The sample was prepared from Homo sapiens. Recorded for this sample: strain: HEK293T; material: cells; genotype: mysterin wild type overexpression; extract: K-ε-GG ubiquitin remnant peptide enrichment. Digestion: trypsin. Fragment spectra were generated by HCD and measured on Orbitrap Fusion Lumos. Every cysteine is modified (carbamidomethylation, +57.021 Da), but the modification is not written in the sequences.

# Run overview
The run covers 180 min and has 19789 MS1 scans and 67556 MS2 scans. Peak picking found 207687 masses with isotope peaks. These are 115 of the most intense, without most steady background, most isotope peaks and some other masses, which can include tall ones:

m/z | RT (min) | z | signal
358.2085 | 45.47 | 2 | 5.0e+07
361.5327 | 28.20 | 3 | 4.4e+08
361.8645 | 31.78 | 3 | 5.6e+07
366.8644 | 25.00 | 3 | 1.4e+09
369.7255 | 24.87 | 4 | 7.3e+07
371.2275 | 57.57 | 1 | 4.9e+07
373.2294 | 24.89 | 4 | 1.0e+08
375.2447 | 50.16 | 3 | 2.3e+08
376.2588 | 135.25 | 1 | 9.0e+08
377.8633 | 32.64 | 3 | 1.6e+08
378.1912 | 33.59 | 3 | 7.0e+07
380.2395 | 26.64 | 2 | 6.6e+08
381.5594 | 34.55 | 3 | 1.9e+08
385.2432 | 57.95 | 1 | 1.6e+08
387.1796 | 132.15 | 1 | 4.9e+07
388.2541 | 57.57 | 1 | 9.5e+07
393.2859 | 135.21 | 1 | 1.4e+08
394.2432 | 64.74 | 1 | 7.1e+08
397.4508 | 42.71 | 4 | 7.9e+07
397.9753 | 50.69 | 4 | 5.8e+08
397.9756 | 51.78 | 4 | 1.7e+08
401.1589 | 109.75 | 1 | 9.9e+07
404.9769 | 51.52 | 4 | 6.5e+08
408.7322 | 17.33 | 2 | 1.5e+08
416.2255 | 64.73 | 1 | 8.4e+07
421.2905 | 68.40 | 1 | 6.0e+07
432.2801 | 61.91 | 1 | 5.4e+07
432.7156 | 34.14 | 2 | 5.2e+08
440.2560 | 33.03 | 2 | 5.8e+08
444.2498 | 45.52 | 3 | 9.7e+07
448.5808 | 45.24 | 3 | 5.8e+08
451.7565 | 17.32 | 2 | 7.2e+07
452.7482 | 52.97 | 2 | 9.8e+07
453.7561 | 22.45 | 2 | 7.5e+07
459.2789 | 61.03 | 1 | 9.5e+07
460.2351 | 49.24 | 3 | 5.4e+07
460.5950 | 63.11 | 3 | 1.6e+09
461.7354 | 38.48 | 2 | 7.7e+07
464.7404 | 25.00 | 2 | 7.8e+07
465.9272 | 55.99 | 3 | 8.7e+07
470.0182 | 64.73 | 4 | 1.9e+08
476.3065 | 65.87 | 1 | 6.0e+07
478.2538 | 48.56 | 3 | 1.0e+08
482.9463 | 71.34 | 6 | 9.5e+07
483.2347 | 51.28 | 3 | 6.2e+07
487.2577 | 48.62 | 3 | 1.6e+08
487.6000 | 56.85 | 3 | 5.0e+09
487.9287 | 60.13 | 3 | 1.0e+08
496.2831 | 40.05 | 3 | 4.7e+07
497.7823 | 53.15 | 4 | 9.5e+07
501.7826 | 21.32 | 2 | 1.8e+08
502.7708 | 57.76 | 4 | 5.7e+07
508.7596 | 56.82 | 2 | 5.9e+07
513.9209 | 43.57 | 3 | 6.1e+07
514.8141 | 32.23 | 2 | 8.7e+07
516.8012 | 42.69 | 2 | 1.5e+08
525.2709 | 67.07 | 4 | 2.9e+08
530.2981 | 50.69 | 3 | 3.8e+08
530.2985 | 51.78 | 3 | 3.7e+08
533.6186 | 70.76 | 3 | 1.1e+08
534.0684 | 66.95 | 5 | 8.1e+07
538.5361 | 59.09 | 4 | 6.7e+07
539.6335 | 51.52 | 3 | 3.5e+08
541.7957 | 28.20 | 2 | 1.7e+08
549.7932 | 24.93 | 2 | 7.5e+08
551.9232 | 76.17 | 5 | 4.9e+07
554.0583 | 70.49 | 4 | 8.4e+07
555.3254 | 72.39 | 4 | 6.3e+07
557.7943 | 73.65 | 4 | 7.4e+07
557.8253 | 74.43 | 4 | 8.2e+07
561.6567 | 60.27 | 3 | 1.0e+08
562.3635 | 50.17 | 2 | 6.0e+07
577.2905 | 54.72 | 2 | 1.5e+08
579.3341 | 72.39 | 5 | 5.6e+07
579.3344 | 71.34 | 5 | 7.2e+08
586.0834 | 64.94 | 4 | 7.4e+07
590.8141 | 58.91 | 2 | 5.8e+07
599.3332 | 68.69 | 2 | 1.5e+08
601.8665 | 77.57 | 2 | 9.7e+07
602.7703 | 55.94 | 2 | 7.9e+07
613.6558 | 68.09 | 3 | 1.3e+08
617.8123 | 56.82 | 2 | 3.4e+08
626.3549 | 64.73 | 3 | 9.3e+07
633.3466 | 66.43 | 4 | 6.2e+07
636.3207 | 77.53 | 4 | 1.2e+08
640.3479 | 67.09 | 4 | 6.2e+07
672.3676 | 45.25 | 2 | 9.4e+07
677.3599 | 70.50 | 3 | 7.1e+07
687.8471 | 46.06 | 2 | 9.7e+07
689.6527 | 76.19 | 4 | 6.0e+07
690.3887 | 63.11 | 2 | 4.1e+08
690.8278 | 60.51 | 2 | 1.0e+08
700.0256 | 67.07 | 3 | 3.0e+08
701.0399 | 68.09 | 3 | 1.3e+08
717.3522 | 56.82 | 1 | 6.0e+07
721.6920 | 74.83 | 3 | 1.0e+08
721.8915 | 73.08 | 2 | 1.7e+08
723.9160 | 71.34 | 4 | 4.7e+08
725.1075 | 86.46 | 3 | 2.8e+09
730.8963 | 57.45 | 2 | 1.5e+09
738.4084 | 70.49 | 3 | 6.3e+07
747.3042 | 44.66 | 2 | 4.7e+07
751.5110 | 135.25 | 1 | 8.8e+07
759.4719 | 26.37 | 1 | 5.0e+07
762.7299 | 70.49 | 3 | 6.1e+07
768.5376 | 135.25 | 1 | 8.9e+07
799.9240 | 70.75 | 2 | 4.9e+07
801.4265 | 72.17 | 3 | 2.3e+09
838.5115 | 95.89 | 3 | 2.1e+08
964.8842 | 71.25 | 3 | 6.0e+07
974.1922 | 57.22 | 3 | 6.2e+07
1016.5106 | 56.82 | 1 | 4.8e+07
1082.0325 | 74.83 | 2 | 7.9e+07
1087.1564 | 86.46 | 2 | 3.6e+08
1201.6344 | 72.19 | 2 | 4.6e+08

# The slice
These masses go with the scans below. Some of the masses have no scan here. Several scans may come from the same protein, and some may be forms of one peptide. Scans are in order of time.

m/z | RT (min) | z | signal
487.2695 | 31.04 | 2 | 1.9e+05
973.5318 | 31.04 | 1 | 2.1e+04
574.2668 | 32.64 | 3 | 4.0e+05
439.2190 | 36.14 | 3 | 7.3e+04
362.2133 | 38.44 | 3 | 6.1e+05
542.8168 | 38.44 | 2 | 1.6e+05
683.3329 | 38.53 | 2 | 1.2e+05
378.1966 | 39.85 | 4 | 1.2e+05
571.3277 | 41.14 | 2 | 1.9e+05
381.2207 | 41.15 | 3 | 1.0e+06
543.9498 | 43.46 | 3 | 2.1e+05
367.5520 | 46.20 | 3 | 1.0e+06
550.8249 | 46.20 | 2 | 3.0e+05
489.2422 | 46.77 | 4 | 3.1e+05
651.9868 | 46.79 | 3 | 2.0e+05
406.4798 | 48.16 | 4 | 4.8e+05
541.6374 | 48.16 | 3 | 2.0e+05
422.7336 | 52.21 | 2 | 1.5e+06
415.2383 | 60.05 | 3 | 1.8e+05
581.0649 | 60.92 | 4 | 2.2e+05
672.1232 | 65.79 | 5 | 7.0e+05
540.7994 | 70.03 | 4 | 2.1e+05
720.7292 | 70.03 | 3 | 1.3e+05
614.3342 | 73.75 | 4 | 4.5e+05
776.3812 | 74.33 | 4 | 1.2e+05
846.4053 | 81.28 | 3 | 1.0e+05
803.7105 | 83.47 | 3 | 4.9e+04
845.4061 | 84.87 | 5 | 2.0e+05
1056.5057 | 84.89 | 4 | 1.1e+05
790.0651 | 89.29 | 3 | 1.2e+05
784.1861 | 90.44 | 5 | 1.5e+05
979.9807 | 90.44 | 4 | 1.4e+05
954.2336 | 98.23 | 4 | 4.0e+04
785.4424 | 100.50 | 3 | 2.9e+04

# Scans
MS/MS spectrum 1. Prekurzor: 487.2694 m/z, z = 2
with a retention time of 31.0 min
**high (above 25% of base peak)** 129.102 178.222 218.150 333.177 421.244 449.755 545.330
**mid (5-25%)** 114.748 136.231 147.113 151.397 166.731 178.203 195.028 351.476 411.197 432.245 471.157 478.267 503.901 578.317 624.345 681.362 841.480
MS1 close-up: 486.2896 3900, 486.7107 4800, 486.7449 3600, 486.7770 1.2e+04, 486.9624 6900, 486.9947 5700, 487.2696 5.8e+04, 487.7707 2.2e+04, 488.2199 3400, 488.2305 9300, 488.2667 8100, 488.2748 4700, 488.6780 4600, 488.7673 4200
Peptide call: EGK(gg)IVDAK
Chance of being right: 98%
Annotated peaks: 129.102 (y1-H2O) | 147.113 (y1) | 218.150 (y2) | 333.177 (y3) | 411.197 (b3-H2O) | 432.245 (y4) | 478.267 (prec-H2O++) | 545.330 (y5)

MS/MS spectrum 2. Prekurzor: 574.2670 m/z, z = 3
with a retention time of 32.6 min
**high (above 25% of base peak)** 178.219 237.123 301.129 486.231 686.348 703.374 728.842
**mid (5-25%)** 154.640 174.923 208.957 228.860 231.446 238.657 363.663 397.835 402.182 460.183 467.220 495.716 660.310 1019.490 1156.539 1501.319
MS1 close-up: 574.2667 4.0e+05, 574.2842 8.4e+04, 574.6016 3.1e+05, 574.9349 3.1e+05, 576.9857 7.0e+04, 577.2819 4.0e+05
Peptide call: TYHYHCGVQDK(gg)AK
Chance of being right: 55%
Other possibilities: TYHYHCGVQDKAK(gg) (prob. 40%)
Localization is not certain.
Annotated peaks (best match): 237.123 (a2) | 301.129 (YH internal) | 402.182 (b3) | 460.183 (b7++) | 486.231 (y11+++) | 660.310 (y10++) | 686.348 (y5-NH3) | 703.374 (y5) | 728.842 (y11++) | 1019.490 (y8) | 1156.539 (y9)

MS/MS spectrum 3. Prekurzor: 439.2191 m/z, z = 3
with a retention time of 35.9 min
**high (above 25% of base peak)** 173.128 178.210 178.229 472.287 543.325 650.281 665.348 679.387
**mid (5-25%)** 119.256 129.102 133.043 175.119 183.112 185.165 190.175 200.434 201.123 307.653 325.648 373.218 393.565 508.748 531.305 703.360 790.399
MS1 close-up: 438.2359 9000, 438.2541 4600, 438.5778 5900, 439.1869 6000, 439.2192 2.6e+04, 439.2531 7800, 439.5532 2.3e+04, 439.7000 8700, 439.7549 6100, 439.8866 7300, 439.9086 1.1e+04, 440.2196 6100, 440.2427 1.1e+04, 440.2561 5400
Peptide call: GK(gg)PESCAVTPR
Chance of being right: 99%
Annotated peaks: 133.043 (C(cam) immonium) | 175.119 (y1) | 373.218 (y3) | 472.287 (y4) | 508.748 (y9++) | 543.325 (y5) | 703.360 (y6) | 790.399 (y7)

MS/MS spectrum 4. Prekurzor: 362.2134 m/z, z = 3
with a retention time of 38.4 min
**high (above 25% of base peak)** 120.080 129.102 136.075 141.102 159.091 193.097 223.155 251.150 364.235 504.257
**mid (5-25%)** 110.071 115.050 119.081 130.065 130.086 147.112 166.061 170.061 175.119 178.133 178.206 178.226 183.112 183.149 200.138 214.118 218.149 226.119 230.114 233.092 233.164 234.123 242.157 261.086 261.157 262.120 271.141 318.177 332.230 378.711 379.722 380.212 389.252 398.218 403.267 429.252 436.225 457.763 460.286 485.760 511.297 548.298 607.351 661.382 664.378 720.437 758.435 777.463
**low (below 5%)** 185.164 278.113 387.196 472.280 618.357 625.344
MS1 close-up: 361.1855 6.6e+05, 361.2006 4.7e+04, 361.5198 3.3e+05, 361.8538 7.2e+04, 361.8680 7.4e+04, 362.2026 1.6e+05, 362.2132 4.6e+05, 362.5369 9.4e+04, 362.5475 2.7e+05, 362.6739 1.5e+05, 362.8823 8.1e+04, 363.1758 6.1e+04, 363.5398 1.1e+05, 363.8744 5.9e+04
Peptide call: LHIFNAK(gg)K
Chance of being right: 99%
Annotated peaks: 110.071 (H immonium) | 120.080 (F immonium) | 129.102 (y1-H2O) | 130.086 (y1-NH3) | 147.112 (y1) | 223.155 (a2) | 251.150 (b2) | 364.235 (b3) | 389.252 (y2) | 398.218 (HIF internal) | 460.286 (y3) | 511.297 (b4) | 625.344 (b5)

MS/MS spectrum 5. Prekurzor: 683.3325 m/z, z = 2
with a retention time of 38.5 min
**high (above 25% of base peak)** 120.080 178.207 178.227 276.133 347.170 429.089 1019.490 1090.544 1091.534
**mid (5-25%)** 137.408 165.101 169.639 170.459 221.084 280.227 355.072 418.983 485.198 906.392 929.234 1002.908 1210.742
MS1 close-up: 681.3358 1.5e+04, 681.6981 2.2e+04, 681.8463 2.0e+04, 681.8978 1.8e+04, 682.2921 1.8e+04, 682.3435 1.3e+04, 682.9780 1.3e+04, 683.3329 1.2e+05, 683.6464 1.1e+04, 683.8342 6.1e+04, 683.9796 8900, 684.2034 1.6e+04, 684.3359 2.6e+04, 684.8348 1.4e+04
Peptide call: FQALQDNCK(gg)K
Chance of being right: 80%
Other possibilities: FQALQDNCKK(gg) (prob. 10%)
Localization is not certain.
Annotated peaks (best match): 120.080 (F immonium) | 276.133 (b2) | 347.170 (b3) | 1019.490 (y7)

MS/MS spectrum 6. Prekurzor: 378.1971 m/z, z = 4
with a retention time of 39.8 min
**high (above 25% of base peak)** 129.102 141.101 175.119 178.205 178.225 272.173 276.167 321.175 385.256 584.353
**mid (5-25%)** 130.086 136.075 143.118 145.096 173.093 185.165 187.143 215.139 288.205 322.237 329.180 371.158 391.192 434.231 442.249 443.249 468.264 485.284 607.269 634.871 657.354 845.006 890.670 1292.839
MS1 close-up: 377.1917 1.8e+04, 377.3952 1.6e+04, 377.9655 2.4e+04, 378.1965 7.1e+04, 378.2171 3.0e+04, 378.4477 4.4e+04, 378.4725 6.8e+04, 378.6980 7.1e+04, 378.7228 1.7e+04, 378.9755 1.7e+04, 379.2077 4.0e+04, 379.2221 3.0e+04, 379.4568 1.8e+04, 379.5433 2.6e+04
Peptide call: KTNFK(gg)GLSEDTR
Chance of being right: 80%
Other possibilities: K(gg)TNFKGLSEDTR (prob. 10%)
Localization is not certain.
Annotated peaks (best match): 175.119 (y1) | 276.167 (y2) | 391.192 (y3) | 443.249 (b7-H2O++) | 607.269 (y5)

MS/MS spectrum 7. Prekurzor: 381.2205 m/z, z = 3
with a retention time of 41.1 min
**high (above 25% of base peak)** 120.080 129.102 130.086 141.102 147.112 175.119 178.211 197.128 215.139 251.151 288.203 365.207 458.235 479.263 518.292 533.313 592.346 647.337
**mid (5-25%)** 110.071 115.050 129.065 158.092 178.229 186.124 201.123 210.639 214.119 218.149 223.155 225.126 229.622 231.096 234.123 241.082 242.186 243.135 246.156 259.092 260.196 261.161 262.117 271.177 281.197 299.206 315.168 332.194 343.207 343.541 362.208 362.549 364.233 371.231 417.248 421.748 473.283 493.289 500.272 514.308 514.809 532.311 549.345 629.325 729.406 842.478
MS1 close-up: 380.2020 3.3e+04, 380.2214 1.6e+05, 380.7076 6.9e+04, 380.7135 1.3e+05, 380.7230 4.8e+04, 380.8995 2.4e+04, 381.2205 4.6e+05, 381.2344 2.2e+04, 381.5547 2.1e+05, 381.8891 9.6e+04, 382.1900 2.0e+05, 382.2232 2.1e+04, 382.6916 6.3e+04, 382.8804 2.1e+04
Peptide call: GK(gg)LHIFNAK
Chance of being right: 99%
Annotated peaks: 110.071 (H immonium) | 120.080 (F immonium) | 129.102 (y1-H2O) | 130.086 (y1-NH3) | 147.112 (y1) | 201.123 (y2-NH3) | 218.149 (y2) | 315.168 (y3-NH3) | 332.194 (y3) | 364.233 (LHI internal) | 365.207 (y6++) | 421.748 (y7++) | 479.263 (y4) | 493.289 (K(gg)LH internal) | 592.346 (y5) | 729.406 (y6)

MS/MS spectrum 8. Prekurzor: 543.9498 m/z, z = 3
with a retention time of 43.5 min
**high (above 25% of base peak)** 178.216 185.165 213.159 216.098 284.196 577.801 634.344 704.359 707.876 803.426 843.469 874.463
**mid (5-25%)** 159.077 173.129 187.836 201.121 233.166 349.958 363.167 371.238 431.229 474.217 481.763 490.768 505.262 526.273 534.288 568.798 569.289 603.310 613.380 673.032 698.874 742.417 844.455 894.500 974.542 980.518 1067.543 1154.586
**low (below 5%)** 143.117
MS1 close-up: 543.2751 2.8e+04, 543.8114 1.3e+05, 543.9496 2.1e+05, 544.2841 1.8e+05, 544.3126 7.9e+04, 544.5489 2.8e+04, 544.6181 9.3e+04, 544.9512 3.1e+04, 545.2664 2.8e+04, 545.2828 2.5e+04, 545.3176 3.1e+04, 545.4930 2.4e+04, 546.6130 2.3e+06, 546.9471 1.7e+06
Peptide call: TNFISSHTEK(gg)PVR
Chance of being right: 99%
Annotated peaks: 216.098 (b2) | 363.167 (b3) | 371.238 (y3) | 481.763 (y7-H2O++) | 490.768 (y7++) | 534.288 (y8++) | 568.798 (y9-H2O++) | 569.289 (y9-NH3++) | 577.801 (y9++) | 613.380 (y4) | 634.344 (y10++) | 698.874 (y11-H2O++) | 707.876 (y11++) | 742.417 (y5) | 843.469 (y6) | 980.518 (y7) | 1067.543 (y8) | 1154.586 (y9)

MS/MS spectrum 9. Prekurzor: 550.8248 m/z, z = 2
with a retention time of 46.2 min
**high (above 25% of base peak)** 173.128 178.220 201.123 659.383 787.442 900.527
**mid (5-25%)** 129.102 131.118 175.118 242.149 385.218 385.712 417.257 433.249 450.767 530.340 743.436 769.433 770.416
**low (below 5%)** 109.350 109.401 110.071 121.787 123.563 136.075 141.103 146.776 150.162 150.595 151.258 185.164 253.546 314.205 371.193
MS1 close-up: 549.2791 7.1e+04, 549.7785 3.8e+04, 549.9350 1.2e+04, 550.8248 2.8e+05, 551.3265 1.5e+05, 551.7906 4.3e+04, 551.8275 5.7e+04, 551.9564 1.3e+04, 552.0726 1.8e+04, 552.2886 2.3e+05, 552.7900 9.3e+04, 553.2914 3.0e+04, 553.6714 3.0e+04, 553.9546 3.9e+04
Peptide call: TVLQEIK(gg)R
Chance of being right: 99%
Annotated peaks: 173.128 (a2) | 175.118 (y1) | 201.123 (b2) | 242.149 (LQ internal) | 314.205 (b3) | 371.193 (LQE internal) | 385.218 (y5-H2O++) | 385.712 (y5-NH3++) | 417.257 (y2) | 450.767 (y6++) | 530.340 (y3) | 659.383 (y4) | 769.433 (y5-H2O) | 770.416 (y5-NH3) | 787.442 (y5) | 900.527 (y6)

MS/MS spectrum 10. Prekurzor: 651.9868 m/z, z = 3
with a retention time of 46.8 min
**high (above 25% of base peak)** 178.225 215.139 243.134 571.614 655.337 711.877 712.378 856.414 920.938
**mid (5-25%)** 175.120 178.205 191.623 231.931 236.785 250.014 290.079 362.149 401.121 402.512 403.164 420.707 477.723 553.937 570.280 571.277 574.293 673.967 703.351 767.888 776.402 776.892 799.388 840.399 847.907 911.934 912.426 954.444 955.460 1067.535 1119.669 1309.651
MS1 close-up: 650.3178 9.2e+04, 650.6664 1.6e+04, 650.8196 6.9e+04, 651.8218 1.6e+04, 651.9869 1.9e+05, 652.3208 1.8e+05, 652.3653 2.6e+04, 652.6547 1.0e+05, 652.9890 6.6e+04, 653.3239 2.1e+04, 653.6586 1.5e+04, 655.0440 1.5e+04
Peptide call: IECEIK(gg)INHEGEVNR
Chance of being right: 99%
Annotated peaks: 175.120 (y1) | 215.139 (a2) | 243.134 (b2) | 290.079 (EC internal) | 403.164 (b3) | 420.707 (y7++) | 477.723 (y8++) | 571.277 (y13+++) | 571.614 (y13+++ iso1) | 574.293 (y5) | 655.337 (y10++) | 711.877 (y11++) | 712.378 (y11++ iso1) | 767.888 (y12-NH3++) | 776.402 (y12++) | 840.399 (y7) | 847.907 (y13-NH3++) | 856.414 (y13++) | 911.934 (y14-H2O++) | 912.426 (y14-NH3++) | 920.938 (y14++) | 954.444 (y8) | 1067.535 (y9) | 1309.651 (y10)

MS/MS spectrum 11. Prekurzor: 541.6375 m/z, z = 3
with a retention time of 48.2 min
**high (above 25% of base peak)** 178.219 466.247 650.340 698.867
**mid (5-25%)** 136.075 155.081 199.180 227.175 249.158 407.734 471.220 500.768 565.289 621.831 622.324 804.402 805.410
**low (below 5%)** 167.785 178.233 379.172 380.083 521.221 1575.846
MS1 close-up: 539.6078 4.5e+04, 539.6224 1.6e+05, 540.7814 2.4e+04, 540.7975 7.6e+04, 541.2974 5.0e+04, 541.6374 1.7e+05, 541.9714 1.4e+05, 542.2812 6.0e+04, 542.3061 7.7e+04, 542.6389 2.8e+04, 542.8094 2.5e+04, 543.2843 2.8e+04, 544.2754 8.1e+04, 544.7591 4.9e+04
Peptide call: LLPGLEADSK(gg)PGRR
Chance of being right: 90%
Annotated peaks: 155.081 (PG internal) | 199.180 (a2) | 227.175 (b2) | 407.734 (y6++) | 466.247 (y12+++) | 500.768 (y8++) | 565.289 (y9++) | 621.831 (y10++) | 650.340 (y11++) | 698.867 (y12++)

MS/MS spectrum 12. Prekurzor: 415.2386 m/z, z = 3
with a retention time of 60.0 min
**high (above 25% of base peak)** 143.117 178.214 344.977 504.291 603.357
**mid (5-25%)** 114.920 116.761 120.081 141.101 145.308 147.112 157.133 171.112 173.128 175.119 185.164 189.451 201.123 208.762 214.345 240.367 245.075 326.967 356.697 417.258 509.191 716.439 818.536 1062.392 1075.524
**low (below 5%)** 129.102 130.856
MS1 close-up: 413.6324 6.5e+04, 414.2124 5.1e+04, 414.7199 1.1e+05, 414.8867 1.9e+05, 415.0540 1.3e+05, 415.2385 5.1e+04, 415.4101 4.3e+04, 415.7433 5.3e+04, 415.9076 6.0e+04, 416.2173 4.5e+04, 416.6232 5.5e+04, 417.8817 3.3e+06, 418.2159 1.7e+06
Peptide call: GIEDIIVSK(gg)R
Chance of being right: 99%
Annotated peaks: 143.117 (a2) | 171.112 (b2) | 175.119 (y1) | 417.258 (y2) | 504.291 (y3) | 603.357 (y4) | 716.439 (y5)

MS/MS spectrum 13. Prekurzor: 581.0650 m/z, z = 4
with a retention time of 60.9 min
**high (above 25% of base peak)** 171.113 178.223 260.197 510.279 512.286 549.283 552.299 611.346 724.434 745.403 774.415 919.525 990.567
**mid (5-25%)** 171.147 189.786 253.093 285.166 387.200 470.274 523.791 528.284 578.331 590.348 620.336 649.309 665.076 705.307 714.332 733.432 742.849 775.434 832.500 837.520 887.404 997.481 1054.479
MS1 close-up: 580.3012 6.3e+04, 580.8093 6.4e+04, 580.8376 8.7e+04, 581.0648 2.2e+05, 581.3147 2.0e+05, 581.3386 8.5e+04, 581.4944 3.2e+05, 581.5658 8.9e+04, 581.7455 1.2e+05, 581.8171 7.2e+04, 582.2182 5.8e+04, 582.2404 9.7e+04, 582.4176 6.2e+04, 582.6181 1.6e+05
Peptide call: AGRPQFDDQGK(gg)AVILVHDIK
Chance of being right: 90%
Annotated peaks: 260.197 (y2) | 285.166 (b3) | 470.274 (GK(gg)AV internal) | 510.279 (b5) | 512.286 (y4) | 611.346 (y5) | 649.309 (b11-NH3++) | 724.434 (y6) | 774.415 (prec+++) | 775.434 (y13++) | 837.520 (y7) | 887.404 (b8) | 1054.479 (b10-H2O)

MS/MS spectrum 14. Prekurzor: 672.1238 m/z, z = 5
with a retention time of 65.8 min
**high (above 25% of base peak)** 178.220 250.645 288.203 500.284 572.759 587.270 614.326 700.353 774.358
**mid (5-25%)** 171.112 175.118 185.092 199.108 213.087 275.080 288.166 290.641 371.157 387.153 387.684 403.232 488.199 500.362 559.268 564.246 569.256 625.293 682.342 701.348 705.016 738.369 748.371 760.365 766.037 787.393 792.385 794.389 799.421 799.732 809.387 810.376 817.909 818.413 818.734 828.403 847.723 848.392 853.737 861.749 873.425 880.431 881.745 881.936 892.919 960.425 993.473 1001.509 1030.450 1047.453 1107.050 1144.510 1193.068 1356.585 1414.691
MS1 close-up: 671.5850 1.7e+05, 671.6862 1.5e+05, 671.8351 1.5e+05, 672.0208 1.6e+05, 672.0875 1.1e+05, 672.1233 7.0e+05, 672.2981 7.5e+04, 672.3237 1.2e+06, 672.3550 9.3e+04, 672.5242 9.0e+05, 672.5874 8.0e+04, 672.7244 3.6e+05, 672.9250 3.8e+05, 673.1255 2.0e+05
Peptide call: TPSSDVLVFDYTKHPAK(gg)PDPSGECNPDLR
Chance of being right: 55%
Other possibilities: TPSSDVLVFDYTK(gg)HPAKPDPSGECNPDLR (prob. 45%)
Localization is not certain.
Annotated peaks (best match): 171.112 (a2) | 175.118 (y1) | 185.092 (PS internal) | 199.108 (b2) | 213.087 (PD internal) | 250.645 (y4++) | 275.080 (CN internal) | 288.203 (y2) | 371.157 (PSGE internal) | 387.153 (PSSD internal) | 387.684 (y6++) | 403.232 (y3) | 488.199 (b5) | 500.284 (y4) | 564.246 (y10-NH3++) | 569.256 (b6-H2O) | 572.759 (y10++) | 587.270 (b6) | 614.326 (y5) | 682.342 (b7-H2O) | 700.353 (b7) | 738.369 (b19+++) | 766.037 (y19+++) | 774.358 (y6) | 787.393 (b14-NH3++) | 799.421 (b8) | 799.732 (b21+++) | 818.734 (b22+++) | 861.749 (b23+++) | 960.425 (y8) | 1047.453 (y9) | 1107.050 (b19++) | 1144.510 (y10) | 1356.585 (y12)

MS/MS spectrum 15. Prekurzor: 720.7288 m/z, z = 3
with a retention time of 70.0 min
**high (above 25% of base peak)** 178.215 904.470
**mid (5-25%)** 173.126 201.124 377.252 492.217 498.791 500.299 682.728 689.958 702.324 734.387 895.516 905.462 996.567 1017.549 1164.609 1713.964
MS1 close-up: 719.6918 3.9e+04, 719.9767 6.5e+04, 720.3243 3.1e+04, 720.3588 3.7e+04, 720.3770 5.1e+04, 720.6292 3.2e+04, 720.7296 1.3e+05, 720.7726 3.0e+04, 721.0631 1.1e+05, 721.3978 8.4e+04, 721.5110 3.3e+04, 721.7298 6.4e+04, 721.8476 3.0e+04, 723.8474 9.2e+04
Peptide call: FRPVPLGQTFLGIK(gg)CANK
Chance of being right: 90%
Annotated peaks: 492.217 (y4) | 498.791 (b9++) | 500.299 (b4) | 895.516 (b8) | 904.470 (y7) | 996.567 (b9) | 1017.549 (y8) | 1164.609 (y9)

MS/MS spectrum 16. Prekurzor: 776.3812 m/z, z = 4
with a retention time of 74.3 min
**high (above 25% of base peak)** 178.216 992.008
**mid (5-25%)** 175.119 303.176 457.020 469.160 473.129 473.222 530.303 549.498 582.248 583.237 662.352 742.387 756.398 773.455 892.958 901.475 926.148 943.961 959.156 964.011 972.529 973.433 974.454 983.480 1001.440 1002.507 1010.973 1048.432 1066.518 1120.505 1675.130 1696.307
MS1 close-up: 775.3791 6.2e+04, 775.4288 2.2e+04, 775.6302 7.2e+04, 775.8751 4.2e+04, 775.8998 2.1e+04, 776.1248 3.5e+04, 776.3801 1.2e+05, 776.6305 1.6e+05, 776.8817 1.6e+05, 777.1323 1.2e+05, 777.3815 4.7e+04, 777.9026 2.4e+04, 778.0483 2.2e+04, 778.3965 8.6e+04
Peptide call: NCGHIPFFFPTQGHDYVLAEK(gg)QVQR
Chance of being right: 90%
Annotated peaks: 175.119 (y1) | 303.176 (y2) | 469.160 (b4) | 530.303 (y4) | 582.248 (b5) | 892.958 (y14++) | 901.475 (y6) | 972.529 (y7) | 973.433 (b8) | 983.480 (y16-NH3++) | 992.008 (y16++) | 1120.505 (b9)

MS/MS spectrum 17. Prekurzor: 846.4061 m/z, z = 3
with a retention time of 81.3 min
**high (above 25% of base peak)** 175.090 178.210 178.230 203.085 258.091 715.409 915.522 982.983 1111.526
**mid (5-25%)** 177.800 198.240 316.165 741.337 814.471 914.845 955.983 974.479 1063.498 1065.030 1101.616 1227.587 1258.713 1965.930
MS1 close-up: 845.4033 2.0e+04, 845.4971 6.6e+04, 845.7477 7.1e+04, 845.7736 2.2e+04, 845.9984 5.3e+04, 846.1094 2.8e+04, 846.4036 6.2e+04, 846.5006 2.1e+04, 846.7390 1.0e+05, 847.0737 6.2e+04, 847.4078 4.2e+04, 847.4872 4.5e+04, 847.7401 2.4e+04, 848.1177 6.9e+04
Peptide call: AMLPCPDYDTDTK(gg)TVLDQALR
Chance of being right: 90%
Annotated peaks: 175.090 (a2) | 203.085 (b2) | 258.091 (PC internal) | 316.165 (b3) | 715.409 (y6) | 814.471 (y7) | 915.522 (y8) | 974.479 (y16-NH3++) | 982.983 (y16++) | 1111.526 (y18++) | 1258.713 (y10)

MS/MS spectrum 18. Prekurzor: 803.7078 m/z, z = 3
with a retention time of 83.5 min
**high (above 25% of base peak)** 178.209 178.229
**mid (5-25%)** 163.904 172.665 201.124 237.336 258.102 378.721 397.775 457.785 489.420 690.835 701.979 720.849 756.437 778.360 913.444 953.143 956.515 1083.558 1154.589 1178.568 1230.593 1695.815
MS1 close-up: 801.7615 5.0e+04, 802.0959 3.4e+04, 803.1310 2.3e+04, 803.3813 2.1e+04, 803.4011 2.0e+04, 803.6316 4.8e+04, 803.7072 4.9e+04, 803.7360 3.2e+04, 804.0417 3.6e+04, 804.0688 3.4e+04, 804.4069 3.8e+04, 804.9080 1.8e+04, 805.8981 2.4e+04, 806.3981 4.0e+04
Peptide call: AGEDLEVSEGLMCFDPK(gg)ELR
Chance of being right: 60%
Annotated peaks: 378.721 (y5++) | 756.437 (y5) | 1178.568 (y8) | 1695.815 (y13)

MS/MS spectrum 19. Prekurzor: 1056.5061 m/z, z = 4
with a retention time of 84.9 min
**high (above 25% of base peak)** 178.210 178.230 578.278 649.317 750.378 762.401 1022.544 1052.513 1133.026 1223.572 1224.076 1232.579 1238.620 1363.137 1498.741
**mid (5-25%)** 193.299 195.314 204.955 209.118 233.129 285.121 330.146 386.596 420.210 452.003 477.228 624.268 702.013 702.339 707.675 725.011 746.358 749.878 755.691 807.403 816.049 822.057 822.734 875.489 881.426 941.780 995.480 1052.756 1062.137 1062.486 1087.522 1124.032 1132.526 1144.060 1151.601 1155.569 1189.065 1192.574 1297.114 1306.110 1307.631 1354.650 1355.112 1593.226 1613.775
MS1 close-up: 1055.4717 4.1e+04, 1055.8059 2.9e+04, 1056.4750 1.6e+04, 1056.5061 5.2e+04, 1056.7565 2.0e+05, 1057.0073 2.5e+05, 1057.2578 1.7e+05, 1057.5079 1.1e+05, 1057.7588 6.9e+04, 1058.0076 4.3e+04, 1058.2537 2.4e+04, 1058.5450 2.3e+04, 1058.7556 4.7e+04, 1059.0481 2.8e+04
Peptide call: SNTTSK(gg)PSHLVDAHTAEVNCLSFNPYSEFILATGSADK
Chance of being right: 90%
Annotated peaks: 285.121 (b3-H2O) | 420.210 (y4) | 477.228 (y5) | 578.278 (y6) | 624.268 (PYSEF internal) | 649.317 (y7) | 702.013 (b19+++) | 749.878 (y14++) | 750.378 (y14++ iso1) | 762.401 (y8) | 822.057 (b22+++) | 875.489 (y9) | 881.426 (b16++) | 995.480 (b18++) | 1022.544 (y10) | 1052.513 (b19++) | 1132.526 (b20++) | 1133.026 (b20++ iso1) | 1151.601 (y11) | 1189.065 (b21++) | 1223.572 (b22-H2O++) | 1224.076 (b22-NH3++) | 1232.579 (b22++) | 1238.620 (y12) | 1297.114 (b23-H2O++) | 1306.110 (b23++) | 1307.631 (y35+++) | 1363.137 (b24++) | 1498.741 (y14)

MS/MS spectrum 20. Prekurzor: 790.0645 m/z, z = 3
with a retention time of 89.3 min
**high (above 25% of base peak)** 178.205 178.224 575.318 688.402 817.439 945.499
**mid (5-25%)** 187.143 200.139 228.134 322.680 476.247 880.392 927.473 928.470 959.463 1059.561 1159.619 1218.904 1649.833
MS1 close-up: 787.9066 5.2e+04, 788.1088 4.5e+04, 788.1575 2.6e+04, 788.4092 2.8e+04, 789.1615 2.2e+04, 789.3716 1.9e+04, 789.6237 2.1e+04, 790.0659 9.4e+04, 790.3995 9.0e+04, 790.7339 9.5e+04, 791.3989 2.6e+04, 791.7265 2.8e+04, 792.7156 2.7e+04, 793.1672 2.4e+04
Peptide call: LNSYK(gg)CITDTLQELVNQSK
Chance of being right: 90%
Annotated peaks: 200.139 (a2) | 228.134 (b2) | 476.247 (y4) | 575.318 (y5) | 688.402 (y6) | 817.439 (y7) | 880.392 (b6) | 927.473 (y8-H2O) | 928.470 (y8-NH3) | 945.499 (y8) | 1159.619 (y10)

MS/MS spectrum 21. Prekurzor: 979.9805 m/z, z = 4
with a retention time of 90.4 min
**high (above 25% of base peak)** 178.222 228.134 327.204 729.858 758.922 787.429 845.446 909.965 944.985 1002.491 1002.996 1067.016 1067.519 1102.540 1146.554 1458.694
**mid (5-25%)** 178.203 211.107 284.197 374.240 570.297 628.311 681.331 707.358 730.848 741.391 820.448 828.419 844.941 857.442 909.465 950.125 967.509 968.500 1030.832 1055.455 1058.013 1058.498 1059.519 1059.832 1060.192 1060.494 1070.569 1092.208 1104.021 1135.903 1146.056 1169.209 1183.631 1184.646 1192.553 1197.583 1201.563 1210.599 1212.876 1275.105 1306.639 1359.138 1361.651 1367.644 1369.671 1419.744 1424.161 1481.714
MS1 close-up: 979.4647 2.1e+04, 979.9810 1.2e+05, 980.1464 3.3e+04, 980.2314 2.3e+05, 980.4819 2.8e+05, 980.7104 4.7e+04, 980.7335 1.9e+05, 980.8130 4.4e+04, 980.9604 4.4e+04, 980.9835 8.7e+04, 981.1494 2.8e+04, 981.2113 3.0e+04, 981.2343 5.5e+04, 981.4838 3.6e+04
Peptide call: LNVWDLSK(gg)IGEEQSAEDAEDGPPELLFIHGGHTAK
Chance of being right: 99%
Annotated peaks: 211.107 (b2-NH3) | 228.134 (b2) | 327.204 (b3) | 570.297 (y6) | 628.311 (b5) | 707.358 (y7) | 741.391 (b6) | 758.922 (y14++) | 787.429 (y15++) | 820.448 (y8) | 828.419 (b7) | 844.941 (y16++) | 845.446 (y16++ iso1) | 857.442 (b14++) | 909.465 (y17++) | 909.965 (y17++ iso1) | 944.985 (y18++) | 967.509 (y9) | 1002.491 (y19++) | 1002.996 (y19++ iso1) | 1058.013 (y20-H2O++) | 1058.498 (y20-NH3++) | 1059.519 (y29+++) | 1067.016 (y20++) | 1067.519 (y20++ iso1) | 1070.569 (b8) | 1102.540 (y21++) | 1146.056 (y22++) | 1146.554 (y22++ iso1) | 1183.631 (b9) | 1192.553 (b21-NH3++) | 1197.583 (y32+++) | 1201.563 (y23-NH3++) | 1359.138 (y26-NH3++) | 1367.644 (y26++) | 1424.161 (y27++) | 1481.714 (b12-NH3)

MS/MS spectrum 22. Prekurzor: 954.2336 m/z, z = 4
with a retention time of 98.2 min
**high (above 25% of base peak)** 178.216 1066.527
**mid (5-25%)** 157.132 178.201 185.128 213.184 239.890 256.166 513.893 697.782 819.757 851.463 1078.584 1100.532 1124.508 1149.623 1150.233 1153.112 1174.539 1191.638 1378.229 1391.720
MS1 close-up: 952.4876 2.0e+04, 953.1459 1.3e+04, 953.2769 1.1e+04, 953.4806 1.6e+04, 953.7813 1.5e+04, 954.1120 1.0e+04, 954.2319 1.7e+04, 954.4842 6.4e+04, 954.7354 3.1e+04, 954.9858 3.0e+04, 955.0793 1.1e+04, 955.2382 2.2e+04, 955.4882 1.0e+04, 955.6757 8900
Peptide call: AIALFTPDACGLSDPAHVESLQEK(gg)AQVALTEYVR
Chance of being right: 60%
Annotated peaks: 157.132 (a2) | 185.128 (b2) | 256.166 (b3) | 851.463 (y7) | 1066.527 (y28+++) | 1078.584 (y9) | 1149.623 (y10) | 1191.638 (y20++)

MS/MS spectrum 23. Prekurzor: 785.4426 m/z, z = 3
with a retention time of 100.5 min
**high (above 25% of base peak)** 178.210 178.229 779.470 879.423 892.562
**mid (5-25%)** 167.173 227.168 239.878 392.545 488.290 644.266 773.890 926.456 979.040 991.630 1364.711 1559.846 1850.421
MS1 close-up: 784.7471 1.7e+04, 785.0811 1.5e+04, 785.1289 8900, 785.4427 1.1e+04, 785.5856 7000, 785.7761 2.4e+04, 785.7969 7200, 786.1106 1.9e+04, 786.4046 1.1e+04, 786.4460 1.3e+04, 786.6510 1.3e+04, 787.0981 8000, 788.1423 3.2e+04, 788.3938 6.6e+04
Peptide call: RLEPLGIIVK(gg)ELTGDMQLSK
Chance of being right: 60%
Annotated peaks: 779.470 (b7) | 879.423 (y8) | 892.562 (b8) | 991.630 (b9)

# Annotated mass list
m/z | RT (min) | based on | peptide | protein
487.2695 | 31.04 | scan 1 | EGK(gg)IVDAK | RBBP7
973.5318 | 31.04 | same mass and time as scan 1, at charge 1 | EGK(gg)IVDAK | RBBP7
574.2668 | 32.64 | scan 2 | TYHYHCGVQDK(gg)AK (site uncertain) | PHF6
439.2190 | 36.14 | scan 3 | GK(gg)PESCAVTPR | ASCC3
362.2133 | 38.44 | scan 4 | LHIFNAK(gg)K | PHF6
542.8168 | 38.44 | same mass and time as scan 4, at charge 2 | LHIFNAK(gg)K | PHF6
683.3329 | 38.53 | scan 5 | FQALQDNCK(gg)K (site uncertain) | ASCC3
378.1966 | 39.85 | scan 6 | KTNFK(gg)GLSEDTR (site uncertain) | PHF6
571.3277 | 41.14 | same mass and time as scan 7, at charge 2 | GK(gg)LHIFNAK | PHF6
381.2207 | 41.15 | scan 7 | GK(gg)LHIFNAK | PHF6
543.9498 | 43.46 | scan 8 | TNFISSHTEK(gg)PVR | ASCC3
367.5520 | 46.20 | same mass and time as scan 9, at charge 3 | TVLQEIK(gg)R | PHF6
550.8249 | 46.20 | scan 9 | TVLQEIK(gg)R | PHF6
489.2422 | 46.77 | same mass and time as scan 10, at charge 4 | IECEIK(gg)INHEGEVNR | RBBP7
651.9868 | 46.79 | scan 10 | IECEIK(gg)INHEGEVNR | RBBP7
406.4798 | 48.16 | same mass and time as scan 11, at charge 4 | LLPGLEADSK(gg)PGRR | DNAAF5
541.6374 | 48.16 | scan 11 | LLPGLEADSK(gg)PGRR | DNAAF5
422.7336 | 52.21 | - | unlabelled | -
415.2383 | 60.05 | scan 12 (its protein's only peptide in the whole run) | GIEDIIVSK(gg)R | CRNKL1 (rests on one peptide)
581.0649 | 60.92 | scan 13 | AGRPQFDDQGK(gg)AVILVHDIK | ASCC3
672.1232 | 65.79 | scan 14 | TPSSDVLVFDYTKHPAK(gg)PDPSGECNPDLR (site uncertain) | RBBP7
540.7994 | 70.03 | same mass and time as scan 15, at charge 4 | FRPVPLGQTFLGIK(gg)CANK | ASCC3
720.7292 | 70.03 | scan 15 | FRPVPLGQTFLGIK(gg)CANK | ASCC3
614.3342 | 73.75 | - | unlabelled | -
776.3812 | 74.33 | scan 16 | NCGHIPFFFPTQGHDYVLAEK(gg)QVQR | ASCC3
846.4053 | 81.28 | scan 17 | AMLPCPDYDTDTK(gg)TVLDQALR | ASCC3
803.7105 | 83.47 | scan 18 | AGEDLEVSEGLMCFDPK(gg)ELR (uncertain) | ASCC3, if the peptide is right
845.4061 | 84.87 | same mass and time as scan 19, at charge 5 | SNTTSK(gg)PSHLVDAHTAEVNCLSFNPYSEFILATGSADK | RBBP7
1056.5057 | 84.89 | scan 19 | SNTTSK(gg)PSHLVDAHTAEVNCLSFNPYSEFILATGSADK | RBBP7
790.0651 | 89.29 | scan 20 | LNSYK(gg)CITDTLQELVNQSK | NUP155
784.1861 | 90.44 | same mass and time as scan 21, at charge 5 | LNVWDLSK(gg)IGEEQSAEDAEDGPPELLFIHGGHTAK | RBBP7
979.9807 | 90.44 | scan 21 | LNVWDLSK(gg)IGEEQSAEDAEDGPPELLFIHGGHTAK | RBBP7
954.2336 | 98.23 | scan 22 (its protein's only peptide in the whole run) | AIALFTPDACGLSDPAHVESLQEK(gg)AQVALTEYVR (uncertain) | NR2F6, if the peptide is right (rests on one peptide)
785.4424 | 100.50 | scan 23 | RLEPLGIIVK(gg)ELTGDMQLSK (uncertain) | ASCC3, if the peptide is right

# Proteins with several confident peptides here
- Scans 1, 10, 14, 19 and 21: 5 peptides of Histone-binding protein RBBP7 (RBBP7, Q16576). These scans cover residues 114-128, 143-171, 212-219, 258-295 and 341-375 of its 425 residues.
- Scans 2, 4, 6, 7 and 9: 5 peptides of PHD finger protein 6 (PHF6, Q8IWS0). These scans cover residues 169-180, 226-235, 267-274 and 300-312 of its 365 residues.
- Scans 3, 5, 8, 13, 15, 16 and 17: 7 peptides of Activating signal cointegrator 1 complex subunit 3 (ASCC3, Q8N3C0). These scans cover residues 303-312, 676-693, 741-765, 1473-1485, 1690-1709, 1902-1922 and 2096-2106 of its 2202 residues. Scans 18 and 23 may belong here too.